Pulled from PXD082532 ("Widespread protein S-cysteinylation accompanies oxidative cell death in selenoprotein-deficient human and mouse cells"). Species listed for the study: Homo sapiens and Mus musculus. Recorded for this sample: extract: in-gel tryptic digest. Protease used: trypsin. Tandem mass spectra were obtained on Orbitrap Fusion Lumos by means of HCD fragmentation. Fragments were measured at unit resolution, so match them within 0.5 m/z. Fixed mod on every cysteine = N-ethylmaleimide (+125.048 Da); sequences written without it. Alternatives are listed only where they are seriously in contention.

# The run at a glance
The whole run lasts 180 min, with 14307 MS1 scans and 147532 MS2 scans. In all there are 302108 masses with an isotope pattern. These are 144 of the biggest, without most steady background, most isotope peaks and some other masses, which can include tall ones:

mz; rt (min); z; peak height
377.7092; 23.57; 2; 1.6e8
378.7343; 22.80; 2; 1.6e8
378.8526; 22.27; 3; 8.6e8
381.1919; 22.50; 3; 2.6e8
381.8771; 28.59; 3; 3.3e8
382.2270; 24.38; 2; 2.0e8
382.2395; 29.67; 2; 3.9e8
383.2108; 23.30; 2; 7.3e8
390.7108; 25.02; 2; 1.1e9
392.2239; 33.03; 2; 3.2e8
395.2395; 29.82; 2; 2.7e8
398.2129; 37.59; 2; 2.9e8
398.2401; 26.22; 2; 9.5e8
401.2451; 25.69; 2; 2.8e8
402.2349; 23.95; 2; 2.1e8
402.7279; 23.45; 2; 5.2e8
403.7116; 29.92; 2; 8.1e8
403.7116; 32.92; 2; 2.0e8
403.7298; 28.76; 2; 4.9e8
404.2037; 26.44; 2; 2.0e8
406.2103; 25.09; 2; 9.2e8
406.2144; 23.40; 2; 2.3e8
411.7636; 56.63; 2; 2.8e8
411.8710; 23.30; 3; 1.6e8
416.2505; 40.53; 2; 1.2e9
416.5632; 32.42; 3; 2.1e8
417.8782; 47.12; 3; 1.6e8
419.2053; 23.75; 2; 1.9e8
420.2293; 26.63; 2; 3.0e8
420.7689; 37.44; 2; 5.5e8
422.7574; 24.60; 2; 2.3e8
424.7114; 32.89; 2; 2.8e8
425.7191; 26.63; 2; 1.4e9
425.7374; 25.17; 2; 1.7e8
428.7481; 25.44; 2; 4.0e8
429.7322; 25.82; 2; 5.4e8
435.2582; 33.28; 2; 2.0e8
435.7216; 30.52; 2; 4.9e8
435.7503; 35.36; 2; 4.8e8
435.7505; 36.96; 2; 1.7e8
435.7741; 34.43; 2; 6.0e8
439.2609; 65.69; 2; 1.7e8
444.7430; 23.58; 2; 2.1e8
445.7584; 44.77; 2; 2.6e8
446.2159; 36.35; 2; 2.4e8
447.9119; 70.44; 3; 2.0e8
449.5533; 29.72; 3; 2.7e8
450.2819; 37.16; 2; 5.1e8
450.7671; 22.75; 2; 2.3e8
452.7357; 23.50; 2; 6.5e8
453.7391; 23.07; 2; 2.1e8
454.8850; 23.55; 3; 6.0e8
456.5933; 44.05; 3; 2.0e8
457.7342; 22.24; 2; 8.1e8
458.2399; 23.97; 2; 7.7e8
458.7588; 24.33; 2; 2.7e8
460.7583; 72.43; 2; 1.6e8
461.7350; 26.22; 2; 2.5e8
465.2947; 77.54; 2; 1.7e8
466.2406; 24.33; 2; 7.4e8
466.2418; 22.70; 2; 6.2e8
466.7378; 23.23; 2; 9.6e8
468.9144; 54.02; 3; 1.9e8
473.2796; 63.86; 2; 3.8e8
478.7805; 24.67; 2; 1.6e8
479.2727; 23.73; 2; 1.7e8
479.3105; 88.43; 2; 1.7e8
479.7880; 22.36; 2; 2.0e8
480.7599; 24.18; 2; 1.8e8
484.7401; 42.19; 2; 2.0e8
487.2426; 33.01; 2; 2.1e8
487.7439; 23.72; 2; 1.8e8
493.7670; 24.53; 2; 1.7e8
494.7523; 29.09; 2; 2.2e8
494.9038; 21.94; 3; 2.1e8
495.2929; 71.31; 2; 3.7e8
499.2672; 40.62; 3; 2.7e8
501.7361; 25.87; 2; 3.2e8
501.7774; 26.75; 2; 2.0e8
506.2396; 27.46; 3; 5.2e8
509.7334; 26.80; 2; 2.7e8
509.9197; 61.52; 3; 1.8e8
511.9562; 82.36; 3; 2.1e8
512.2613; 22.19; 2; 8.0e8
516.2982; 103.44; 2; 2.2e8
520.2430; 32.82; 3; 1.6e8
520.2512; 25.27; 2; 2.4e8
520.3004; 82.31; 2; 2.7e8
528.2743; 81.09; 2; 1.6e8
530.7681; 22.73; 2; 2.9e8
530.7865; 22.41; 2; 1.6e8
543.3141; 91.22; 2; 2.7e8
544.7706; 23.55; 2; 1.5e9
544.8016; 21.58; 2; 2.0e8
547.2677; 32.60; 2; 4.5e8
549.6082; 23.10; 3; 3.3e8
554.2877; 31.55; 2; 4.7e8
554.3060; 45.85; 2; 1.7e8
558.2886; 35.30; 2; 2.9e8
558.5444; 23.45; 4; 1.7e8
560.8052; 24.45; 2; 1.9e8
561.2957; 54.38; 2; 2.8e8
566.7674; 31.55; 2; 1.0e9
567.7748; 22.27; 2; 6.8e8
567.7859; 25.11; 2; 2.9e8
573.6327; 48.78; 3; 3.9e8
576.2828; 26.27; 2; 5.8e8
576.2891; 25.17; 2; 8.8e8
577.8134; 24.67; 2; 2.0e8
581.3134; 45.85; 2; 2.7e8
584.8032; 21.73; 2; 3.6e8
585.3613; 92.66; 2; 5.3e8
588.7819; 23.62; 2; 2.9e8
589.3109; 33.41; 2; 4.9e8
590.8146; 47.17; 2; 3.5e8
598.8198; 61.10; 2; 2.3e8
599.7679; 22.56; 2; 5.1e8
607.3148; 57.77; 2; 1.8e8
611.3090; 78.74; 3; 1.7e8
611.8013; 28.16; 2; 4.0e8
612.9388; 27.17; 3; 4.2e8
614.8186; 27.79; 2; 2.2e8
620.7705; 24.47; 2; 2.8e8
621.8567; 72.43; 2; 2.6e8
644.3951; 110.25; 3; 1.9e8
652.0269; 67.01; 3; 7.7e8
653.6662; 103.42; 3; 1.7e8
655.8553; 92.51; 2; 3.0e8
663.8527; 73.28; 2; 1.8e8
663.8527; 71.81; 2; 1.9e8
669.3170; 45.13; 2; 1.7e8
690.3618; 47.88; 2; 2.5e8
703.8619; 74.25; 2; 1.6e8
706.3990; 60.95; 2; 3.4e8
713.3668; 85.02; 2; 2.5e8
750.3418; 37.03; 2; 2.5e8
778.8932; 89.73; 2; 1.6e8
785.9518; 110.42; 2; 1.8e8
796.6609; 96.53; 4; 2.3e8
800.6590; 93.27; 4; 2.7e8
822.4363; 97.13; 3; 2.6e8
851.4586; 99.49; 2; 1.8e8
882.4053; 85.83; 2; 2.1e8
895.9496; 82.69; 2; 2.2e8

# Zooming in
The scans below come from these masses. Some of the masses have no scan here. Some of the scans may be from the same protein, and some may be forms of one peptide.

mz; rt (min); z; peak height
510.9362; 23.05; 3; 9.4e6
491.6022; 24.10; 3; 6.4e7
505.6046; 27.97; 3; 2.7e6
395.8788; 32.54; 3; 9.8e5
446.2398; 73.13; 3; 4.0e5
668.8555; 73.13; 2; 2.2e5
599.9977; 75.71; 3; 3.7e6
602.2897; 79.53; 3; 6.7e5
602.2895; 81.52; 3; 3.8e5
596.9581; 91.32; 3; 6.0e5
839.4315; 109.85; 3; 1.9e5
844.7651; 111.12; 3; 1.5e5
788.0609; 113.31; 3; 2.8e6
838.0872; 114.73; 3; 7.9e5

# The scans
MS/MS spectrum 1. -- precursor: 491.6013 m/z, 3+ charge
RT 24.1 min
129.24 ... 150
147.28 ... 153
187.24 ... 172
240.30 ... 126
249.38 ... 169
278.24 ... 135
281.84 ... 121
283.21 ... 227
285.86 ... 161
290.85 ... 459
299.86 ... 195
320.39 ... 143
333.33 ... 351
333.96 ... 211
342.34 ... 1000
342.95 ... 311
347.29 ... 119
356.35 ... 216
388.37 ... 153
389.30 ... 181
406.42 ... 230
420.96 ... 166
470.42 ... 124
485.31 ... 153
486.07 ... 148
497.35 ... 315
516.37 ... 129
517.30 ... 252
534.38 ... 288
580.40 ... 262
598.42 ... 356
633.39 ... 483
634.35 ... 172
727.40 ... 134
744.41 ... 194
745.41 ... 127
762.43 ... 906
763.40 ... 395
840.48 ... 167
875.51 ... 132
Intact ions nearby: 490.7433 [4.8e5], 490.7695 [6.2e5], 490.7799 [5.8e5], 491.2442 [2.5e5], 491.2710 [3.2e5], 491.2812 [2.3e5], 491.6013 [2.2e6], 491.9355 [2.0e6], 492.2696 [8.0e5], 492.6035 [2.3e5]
Top candidate: RKPDTIEVQQMK 0.99
Explained peaks: 129.24 is a1 or y1-H2O | 147.28 is y1 | 249.38 is b4++ | 278.24 is y2 | 299.86 is b5++ | 347.29 is b6-H2O++ | 356.35 is b6++ | 406.42 is y3 | 420.96 is b7++ | 470.42 is b8++ | 497.35 is b4 | 516.37 is y4-H2O | 517.30 is y4-NH3 | 534.38 is y4 or b9++ | 580.40 is b5-H2O | 598.42 is b5 or b10++ | 633.39 is y5 | 634.35 is y5 13C | 744.41 is y6-H2O | 762.43 is y6 | 763.40 is y6 13C | 840.48 is b7 | 875.51 is y7

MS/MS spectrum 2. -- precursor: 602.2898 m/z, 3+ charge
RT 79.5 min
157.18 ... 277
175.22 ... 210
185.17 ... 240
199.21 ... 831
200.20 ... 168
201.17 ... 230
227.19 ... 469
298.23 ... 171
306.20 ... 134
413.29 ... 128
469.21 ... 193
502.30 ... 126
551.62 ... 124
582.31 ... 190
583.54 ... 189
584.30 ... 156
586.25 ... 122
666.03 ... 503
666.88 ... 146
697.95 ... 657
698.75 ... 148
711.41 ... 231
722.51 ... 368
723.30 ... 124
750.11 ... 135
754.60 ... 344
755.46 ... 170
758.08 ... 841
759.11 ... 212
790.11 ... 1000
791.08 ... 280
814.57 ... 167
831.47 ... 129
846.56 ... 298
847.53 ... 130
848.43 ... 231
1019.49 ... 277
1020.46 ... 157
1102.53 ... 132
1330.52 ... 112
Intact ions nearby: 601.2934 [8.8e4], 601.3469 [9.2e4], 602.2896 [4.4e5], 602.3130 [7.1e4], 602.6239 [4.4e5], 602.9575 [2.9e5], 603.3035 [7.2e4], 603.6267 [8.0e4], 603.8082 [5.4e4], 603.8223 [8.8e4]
Top candidate: ILALCM(+15.99)GNHELYMR 0.99
Explained peaks: 157.18 is y1-H2O | 175.22 is y1 | 199.21 is a2 | 227.19 is b2 | 298.23 is b3 | 306.20 is y2 | 413.29 is b7-H2O++ | 469.21 is y3 | 582.31 is y4 | 697.95 is y10++ | 711.41 is y5 | 754.60 is y11++ | 790.11 is y12++ | 831.47 is y6-NH3 | 846.56 is y13++ | 848.43 is y6 | 1019.49 is y8 | 1020.46 is y8 13C

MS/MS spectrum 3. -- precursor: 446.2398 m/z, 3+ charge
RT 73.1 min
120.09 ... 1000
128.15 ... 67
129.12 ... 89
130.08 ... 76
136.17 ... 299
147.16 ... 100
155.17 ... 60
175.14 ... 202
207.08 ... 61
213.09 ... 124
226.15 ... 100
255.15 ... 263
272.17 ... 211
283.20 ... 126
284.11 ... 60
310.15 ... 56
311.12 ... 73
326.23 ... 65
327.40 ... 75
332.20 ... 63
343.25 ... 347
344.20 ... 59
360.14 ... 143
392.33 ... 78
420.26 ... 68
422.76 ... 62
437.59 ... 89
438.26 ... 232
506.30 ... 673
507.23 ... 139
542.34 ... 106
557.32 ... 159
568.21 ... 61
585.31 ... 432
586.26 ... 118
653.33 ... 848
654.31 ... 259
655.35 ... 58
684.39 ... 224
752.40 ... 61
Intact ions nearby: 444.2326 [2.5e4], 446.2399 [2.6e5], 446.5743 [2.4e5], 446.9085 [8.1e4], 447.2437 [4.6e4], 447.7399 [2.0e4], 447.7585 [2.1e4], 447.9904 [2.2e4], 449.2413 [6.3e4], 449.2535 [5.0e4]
Top candidate: (+26.02)-KAPDFVFYAPR 0.85
Explained peaks: 120.09 is immonium F | 136.17 is immonium Y | 155.17 is b1 | 175.14 is y1 | 226.15 is b2 | 255.15 is y2-NH3 | 272.17 is y2 | 326.23 is y3-NH3 | 327.40 is y5++ | 343.25 is y3 | 420.26 is b4-H2O | 438.26 is b4 | 506.30 is y4 | 507.23 is y4 13C | 585.31 is b5 | 586.26 is b5 13C | 653.33 is y5 | 654.31 is y5 13C | 684.39 is b6 | 752.40 is y6

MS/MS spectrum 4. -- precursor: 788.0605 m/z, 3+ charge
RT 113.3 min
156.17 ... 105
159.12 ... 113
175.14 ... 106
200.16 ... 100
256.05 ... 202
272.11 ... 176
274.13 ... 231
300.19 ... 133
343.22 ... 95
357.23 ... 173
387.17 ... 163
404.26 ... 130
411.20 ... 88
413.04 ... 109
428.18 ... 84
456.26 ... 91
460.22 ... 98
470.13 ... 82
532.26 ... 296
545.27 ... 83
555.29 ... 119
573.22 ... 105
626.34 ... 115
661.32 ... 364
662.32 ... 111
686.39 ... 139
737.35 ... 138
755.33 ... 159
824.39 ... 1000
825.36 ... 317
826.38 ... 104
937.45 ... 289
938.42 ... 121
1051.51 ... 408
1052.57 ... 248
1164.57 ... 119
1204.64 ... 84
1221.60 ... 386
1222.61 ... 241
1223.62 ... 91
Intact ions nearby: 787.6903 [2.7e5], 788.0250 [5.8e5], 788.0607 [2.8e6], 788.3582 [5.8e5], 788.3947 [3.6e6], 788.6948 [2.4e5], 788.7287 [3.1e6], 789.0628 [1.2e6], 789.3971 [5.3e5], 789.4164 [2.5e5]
Top candidate: GSELWLGVDALGLNIYEQNDR 0.99
Explained peaks: 159.12 is immonium W | 175.14 is y1 | 256.05 is b3-H2O | 272.11 is y2-H2O | 274.13 is b3 | 387.17 is b4 | 404.26 is y3 | 532.26 is y4 | 545.27 is a5 | 555.29 is b5-H2O | 573.22 is b5 | 661.32 is y5 | 662.32 is y5 13C | 686.39 is b6 | 824.39 is y6 | 825.36 is y6 13C | 937.45 is y7 | 938.42 is y7 13C | 1051.51 is y8 | 1052.57 is y8 13C | 1164.57 is y9 | 1221.60 is y10 | 1222.61 is y10 13C

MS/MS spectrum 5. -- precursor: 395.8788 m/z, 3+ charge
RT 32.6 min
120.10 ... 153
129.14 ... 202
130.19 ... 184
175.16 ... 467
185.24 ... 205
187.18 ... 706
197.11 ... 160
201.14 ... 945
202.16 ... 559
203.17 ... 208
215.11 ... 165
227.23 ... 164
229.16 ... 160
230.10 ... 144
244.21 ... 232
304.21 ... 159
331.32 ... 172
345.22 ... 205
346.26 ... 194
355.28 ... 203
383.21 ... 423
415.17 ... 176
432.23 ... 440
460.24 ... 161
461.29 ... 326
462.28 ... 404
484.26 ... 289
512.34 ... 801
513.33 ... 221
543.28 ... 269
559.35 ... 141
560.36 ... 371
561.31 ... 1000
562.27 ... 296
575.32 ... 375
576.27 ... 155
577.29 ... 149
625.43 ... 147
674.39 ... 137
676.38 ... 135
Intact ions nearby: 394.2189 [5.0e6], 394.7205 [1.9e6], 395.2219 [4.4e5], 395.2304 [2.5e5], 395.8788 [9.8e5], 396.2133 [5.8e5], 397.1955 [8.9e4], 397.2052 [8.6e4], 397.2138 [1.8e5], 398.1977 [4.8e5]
Top candidate: (+42.01)-RALELEQER 0.80
Explained peaks: 175.16 is y1 | 304.21 is y2 | 355.28 is a3 | 383.21 is b3 | 432.23 is y3 | 512.34 is b4 | 513.33 is b4 13C | 543.28 is y4-H2O | 561.31 is y4 | 562.27 is y4 13C | 625.43 is b5 | 674.39 is y5

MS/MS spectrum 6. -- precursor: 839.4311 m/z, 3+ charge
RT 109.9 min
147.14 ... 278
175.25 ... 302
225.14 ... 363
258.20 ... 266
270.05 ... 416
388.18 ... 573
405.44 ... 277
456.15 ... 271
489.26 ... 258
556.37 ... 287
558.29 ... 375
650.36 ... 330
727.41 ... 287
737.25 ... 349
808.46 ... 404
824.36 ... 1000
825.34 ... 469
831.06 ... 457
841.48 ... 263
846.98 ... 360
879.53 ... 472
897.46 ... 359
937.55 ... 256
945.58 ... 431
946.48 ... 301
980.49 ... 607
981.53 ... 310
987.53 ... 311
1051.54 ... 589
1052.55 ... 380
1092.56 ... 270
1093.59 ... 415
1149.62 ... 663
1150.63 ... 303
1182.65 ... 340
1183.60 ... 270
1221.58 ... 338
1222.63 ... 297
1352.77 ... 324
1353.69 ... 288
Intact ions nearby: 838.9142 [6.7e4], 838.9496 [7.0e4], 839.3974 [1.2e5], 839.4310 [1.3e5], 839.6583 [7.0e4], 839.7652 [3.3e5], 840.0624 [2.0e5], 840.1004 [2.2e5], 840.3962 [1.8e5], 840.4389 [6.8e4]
Top candidate: (+26.02)-KGSELWLGVDALGLNIYEQNDR 0.35
Explained peaks: 175.25 is y1 | 556.37 is b10++ | 727.41 is b6 | 824.36 is y6 | 825.34 is y6 13C | 846.98 is b16++ | 879.53 is b8-H2O | 897.46 is b8 | 937.55 is y7 | 1051.54 is y8 | 1052.55 is y8 13C | 1093.59 is b10-H2O | 1182.65 is b11 | 1183.60 is b11 13C | 1221.58 is y10 | 1222.63 is y10 13C | 1352.77 is b13 | 1353.69 is b13 13C

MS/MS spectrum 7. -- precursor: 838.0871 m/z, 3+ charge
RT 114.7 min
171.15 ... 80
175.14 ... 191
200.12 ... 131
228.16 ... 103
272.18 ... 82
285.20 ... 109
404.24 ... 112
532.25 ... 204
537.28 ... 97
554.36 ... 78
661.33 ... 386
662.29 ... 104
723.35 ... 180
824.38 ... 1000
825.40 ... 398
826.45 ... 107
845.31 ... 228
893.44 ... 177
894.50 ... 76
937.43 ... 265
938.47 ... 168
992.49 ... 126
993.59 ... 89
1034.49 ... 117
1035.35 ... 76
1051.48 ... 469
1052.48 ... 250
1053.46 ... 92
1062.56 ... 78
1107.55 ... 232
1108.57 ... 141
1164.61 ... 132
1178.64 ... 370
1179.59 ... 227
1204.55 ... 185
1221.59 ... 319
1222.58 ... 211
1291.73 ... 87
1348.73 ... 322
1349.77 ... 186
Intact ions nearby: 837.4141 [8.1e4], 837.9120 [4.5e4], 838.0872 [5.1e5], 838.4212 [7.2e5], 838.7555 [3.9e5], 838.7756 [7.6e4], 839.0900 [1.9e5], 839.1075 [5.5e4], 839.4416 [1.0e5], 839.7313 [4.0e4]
Relative to scan 4, the neutral mass is about 150.08 Da heavier. Shared peaks include that scan's y3, y4, y5, y6, y7, y8, y9 and y10. Moved by the same mass: scan 4's b4 to 537.28 (b5 here), b5 to 723.35 (b6 here).
Top candidate: KGSELWLGVDALGLNIYEQNDR with a sodium ion in place of a proton (+21.982 Da); the site is not settled 0.90
Explained peaks: 175.14 is y1 | 272.18 is y2-H2O | 404.24 is y3 | 532.25 is y4 | 537.28 is b5 | 554.36 is b10++ | 661.33 is y5 | 662.29 is y5 13C | 723.35 is b6 | 824.38 is y6 | 825.40 is y6 13C | 845.31 is b16++ | 893.44 is b8 | 894.50 is b8 13C | 937.43 is y7 | 938.47 is y7 13C | 992.49 is b9 | 993.59 is b9 13C | 1034.49 is y8-NH3 | 1035.35 is y8-NH3 13C | 1051.48 is y8 | 1052.48 is y8 13C | 1107.55 is b10 | 1108.57 is b10 13C | 1164.61 is y9 | 1178.64 is b11 | 1179.59 is b11 13C | 1204.55 is y10-NH3 | 1221.59 is y10 | 1222.58 is y10 13C | 1291.73 is b12 | 1348.73 is b13 | 1349.77 is b13 13C

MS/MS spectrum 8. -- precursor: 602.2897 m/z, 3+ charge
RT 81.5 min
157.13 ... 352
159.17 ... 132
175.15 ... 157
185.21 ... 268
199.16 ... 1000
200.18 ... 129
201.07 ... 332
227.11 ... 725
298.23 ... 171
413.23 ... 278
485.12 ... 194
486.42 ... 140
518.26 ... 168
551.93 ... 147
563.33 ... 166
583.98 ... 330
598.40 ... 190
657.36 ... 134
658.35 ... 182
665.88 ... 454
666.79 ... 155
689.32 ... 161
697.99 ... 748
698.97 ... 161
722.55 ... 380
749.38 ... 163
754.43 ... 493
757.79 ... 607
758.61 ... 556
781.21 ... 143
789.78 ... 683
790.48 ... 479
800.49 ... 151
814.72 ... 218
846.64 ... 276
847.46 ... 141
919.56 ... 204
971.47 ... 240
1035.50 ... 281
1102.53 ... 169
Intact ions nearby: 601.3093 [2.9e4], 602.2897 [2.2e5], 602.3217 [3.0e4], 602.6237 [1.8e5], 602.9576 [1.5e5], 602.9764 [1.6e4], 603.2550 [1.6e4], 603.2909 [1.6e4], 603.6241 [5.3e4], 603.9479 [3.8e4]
Same precursor as scan 2, but 2 min later. A modification may sit on another residue here, which would move the fragments between the two sites. Shared peaks include scan 2's b2, b3, y1, y10++, y11++, y12++ and y13++.
Top candidate: ILALCMGNHELYM(+15.99)R 0.99
Explained peaks: 157.13 is y1-H2O | 175.15 is y1 | 199.16 is a2 | 227.11 is b2 | 298.23 is b3 | 485.12 is y3 | 518.26 is y8++ | 583.98 is y9++ | 598.40 is y4 | 697.99 is y10++ | 754.43 is y11++ | 789.78 is y12++ | 846.64 is y13++ | 1035.50 is y8

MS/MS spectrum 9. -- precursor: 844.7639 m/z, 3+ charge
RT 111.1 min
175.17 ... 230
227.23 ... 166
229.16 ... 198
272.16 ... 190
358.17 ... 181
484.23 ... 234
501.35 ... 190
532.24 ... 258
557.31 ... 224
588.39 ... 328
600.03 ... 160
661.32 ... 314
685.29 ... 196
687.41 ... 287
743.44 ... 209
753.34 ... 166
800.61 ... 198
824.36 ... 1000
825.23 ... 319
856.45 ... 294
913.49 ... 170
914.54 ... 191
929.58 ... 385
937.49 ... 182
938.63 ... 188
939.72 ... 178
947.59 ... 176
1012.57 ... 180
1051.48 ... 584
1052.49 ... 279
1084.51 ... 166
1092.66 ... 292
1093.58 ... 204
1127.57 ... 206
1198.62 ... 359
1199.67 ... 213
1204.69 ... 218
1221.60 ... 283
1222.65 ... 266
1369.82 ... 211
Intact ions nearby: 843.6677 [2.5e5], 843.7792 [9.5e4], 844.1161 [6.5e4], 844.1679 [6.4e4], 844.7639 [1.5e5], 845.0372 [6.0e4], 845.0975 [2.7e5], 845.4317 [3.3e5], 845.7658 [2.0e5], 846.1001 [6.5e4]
Against scan 7, this peptide measures about 20.03 Da heavier. The peaks in common include that scan's y1, y4, y5, y6, y7, y8 and y10. Shifted by that mass: that scan's b5 to 557.31, b6 to 743.44, b8 to 913.49, b9 to 1012.57, b10 to 1127.57.
Top candidate: (+42.01)-KGSELWLGVDALGLNIYEQNDR 0.60
Explained peaks: 175.17 is y1 | 272.16 is y2-H2O | 532.24 is y4 | 557.31 is b5 | 600.03 is b11++ | 661.32 is y5 | 685.29 is b13++ | 743.44 is b6 | 824.36 is y6 | 825.23 is y6 13C | 856.45 is b7 | 913.49 is b8 | 937.49 is y7 | 1012.57 is b9 | 1051.48 is y8 | 1052.49 is y8 13C | 1127.57 is b10 | 1198.62 is b11 | 1199.67 is b11 13C | 1221.60 is y10 | 1222.65 is y10 13C

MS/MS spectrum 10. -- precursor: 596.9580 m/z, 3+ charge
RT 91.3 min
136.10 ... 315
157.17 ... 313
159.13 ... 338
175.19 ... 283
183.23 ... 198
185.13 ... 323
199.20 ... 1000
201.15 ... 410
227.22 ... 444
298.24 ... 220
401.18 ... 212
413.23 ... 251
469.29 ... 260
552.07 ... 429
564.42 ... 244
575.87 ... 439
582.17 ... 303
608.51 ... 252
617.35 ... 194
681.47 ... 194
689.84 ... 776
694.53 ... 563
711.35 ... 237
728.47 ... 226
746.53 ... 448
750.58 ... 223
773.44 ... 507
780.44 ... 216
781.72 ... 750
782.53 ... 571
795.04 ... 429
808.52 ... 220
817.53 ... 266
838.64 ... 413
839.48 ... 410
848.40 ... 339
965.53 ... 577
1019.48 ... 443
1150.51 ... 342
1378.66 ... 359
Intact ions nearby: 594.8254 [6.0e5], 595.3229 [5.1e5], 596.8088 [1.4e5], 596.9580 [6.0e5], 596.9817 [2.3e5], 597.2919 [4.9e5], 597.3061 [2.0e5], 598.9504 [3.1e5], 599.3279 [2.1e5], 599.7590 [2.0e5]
Relative to scan 8, the neutral mass is about 16.00 Da lighter. Shared peaks include scan 8's b2, b3 and y1. Moved by the same mass, divided by the ion's charge: scan 8's y3 to 469.29, y4 to 582.17, y8 to 1019.48, y9++ to 575.87, y10++ to 689.84.
Top candidate: ILALCMGNHELYMR 0.99
Explained peaks: 136.10 is immonium Y | 157.17 is y1-H2O | 175.19 is y1 | 199.20 is a2 | 227.22 is b2 | 298.24 is b3 | 469.29 is y3 | 564.42 is y4-H2O | 575.87 is y9++ | 582.17 is y4 | 689.84 is y10++ | 711.35 is y5 | 746.53 is y11++ | 781.72 is y12++ | 838.64 is y13++ | 848.40 is y6 | 1019.48 is y8 | 1150.51 is y9 | 1378.66 is y10

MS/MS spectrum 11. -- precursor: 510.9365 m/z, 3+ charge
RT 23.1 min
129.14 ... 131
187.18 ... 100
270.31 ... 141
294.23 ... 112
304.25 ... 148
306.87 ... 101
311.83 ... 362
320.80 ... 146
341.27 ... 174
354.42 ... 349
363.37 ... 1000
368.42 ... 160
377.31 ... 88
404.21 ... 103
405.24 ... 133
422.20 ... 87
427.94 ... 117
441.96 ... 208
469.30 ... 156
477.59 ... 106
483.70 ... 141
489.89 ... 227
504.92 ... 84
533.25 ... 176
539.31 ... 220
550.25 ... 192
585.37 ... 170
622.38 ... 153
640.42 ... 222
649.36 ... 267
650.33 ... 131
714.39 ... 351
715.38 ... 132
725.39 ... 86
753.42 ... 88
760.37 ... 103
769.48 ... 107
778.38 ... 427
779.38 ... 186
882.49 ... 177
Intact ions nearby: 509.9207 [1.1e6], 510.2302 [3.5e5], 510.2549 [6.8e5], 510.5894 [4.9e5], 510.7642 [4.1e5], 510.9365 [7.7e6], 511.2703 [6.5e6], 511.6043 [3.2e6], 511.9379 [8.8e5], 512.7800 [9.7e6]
Top candidate: (+42.01)-RKPDTIEVQQM(+15.99)K 0.75 / RK(+42.01)PDTIEVQQM(+15.99)K 0.05
The site of the modification is ambiguous.
Explained peaks (first sequence): 129.14 is y1-H2O | 270.31 is b4++ | 294.23 is y2 | 311.83 is b5-H2O++ | 320.80 is b5++ | 368.42 is b6-H2O++ | 377.31 is b6++ | 404.21 is y3-H2O | 405.24 is y3-NH3 | 422.20 is y3 | 441.96 is b7++ | 504.92 is p-H2O+++ | 533.25 is y4-NH3 | 539.31 is b4 | 550.25 is y4 | 622.38 is b5-H2O | 640.42 is b5 | 649.36 is y5 | 650.33 is y5 13C | 753.42 is b6 | 760.37 is y6-H2O | 778.38 is y6 | 779.38 is y6 13C | 882.49 is b7

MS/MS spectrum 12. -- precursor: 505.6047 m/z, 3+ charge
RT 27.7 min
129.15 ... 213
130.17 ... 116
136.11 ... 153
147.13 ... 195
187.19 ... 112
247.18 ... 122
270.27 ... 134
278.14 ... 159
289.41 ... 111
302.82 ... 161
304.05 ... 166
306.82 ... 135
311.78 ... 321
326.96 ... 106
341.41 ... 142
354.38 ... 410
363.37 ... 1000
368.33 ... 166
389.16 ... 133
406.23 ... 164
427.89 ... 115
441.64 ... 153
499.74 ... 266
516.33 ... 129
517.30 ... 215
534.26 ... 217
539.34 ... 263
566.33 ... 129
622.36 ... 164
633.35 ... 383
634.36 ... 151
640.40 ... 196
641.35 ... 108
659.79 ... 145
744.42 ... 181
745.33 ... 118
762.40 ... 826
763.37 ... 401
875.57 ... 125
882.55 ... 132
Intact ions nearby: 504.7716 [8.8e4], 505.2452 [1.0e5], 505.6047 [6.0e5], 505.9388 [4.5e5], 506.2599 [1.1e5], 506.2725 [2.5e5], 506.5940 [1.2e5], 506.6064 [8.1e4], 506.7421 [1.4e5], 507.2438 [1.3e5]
Compared with scan 1, this peptide measures about 42.01 Da heavier. Shared peaks include scan 1's y1, y2, y3, y5, y6 and y7. Moved by the same mass, divided by the ion's charge: that scan's b4 to 539.34, b4++ to 270.27, b7 to 882.55, b7++ to 441.64.
Top candidate: (+42.01)-RKPDTIEVQQMK 0.70 / RK(+42.01)PDTIEVQQMK 0.15
The site of the modification is ambiguous.
Explained peaks (first sequence): 129.15 is y1-H2O | 147.13 is y1 | 270.27 is b4++ | 278.14 is y2 | 368.33 is b6-H2O++ | 389.16 is y3-NH3 | 406.23 is y3 | 441.64 is b7++ | 499.74 is p-H2O+++ | 517.30 is y4-NH3 | 534.26 is y4 | 539.34 is b4 | 622.36 is b5-H2O | 633.35 is y5 | 634.36 is y5 13C | 640.40 is b5 | 641.35 is b5 13C | 744.42 is y6-H2O | 762.40 is y6 | 763.37 is y6 13C | 875.57 is y7 | 882.55 is b7

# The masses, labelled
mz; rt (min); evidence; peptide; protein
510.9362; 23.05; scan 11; (+42.01)-RKPDTIEVQQM(+15.99)K (site uncertain); MSN (or a close relative)
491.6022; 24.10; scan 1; RKPDTIEVQQMK; MSN (or a close relative)
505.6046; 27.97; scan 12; (+42.01)-RKPDTIEVQQMK (site uncertain); MSN (or a close relative)
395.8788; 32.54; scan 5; (+42.01)-RALELEQER (uncertain); MSN, if the peptide is right
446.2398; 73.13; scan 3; (+26.02)-KAPDFVFYAPR; MSN (or a close relative)
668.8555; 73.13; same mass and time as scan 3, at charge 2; (+26.02)-KAPDFVFYAPR; MSN (or a close relative)
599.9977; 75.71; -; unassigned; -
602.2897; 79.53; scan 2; ILALCM(+15.99)GNHELYMR; MSN (or a close relative)
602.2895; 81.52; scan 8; ILALCMGNHELYM(+15.99)R; MSN (or a close relative)
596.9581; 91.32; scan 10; ILALCMGNHELYMR; MSN (or a close relative)
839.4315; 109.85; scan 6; (+26.02)-KGSELWLGVDALGLNIYEQNDR (only a guess); MSN, if the peptide is right
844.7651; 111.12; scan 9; (+42.01)-KGSELWLGVDALGLNIYEQNDR (uncertain); MSN, if the peptide is right
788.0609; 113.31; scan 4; GSELWLGVDALGLNIYEQNDR; MSN
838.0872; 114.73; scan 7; KGSELWLGVDALGLNIYEQNDR, carrying a sodium ion in place of a proton (+21.982 Da) at an undetermined site; MSN

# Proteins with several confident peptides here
- Scans 1, 2, 3, 4, 7, 8, 10, 11 and 12: 5 peptides of Moesin (MSN, P26038, Homo sapiens). These scans cover residues 212-233, 263-273, 280-293 and 295-306 of its 577 residues. 3 of the peptides could also come from a close relative. Scans 5, 6 and 9 may belong here too.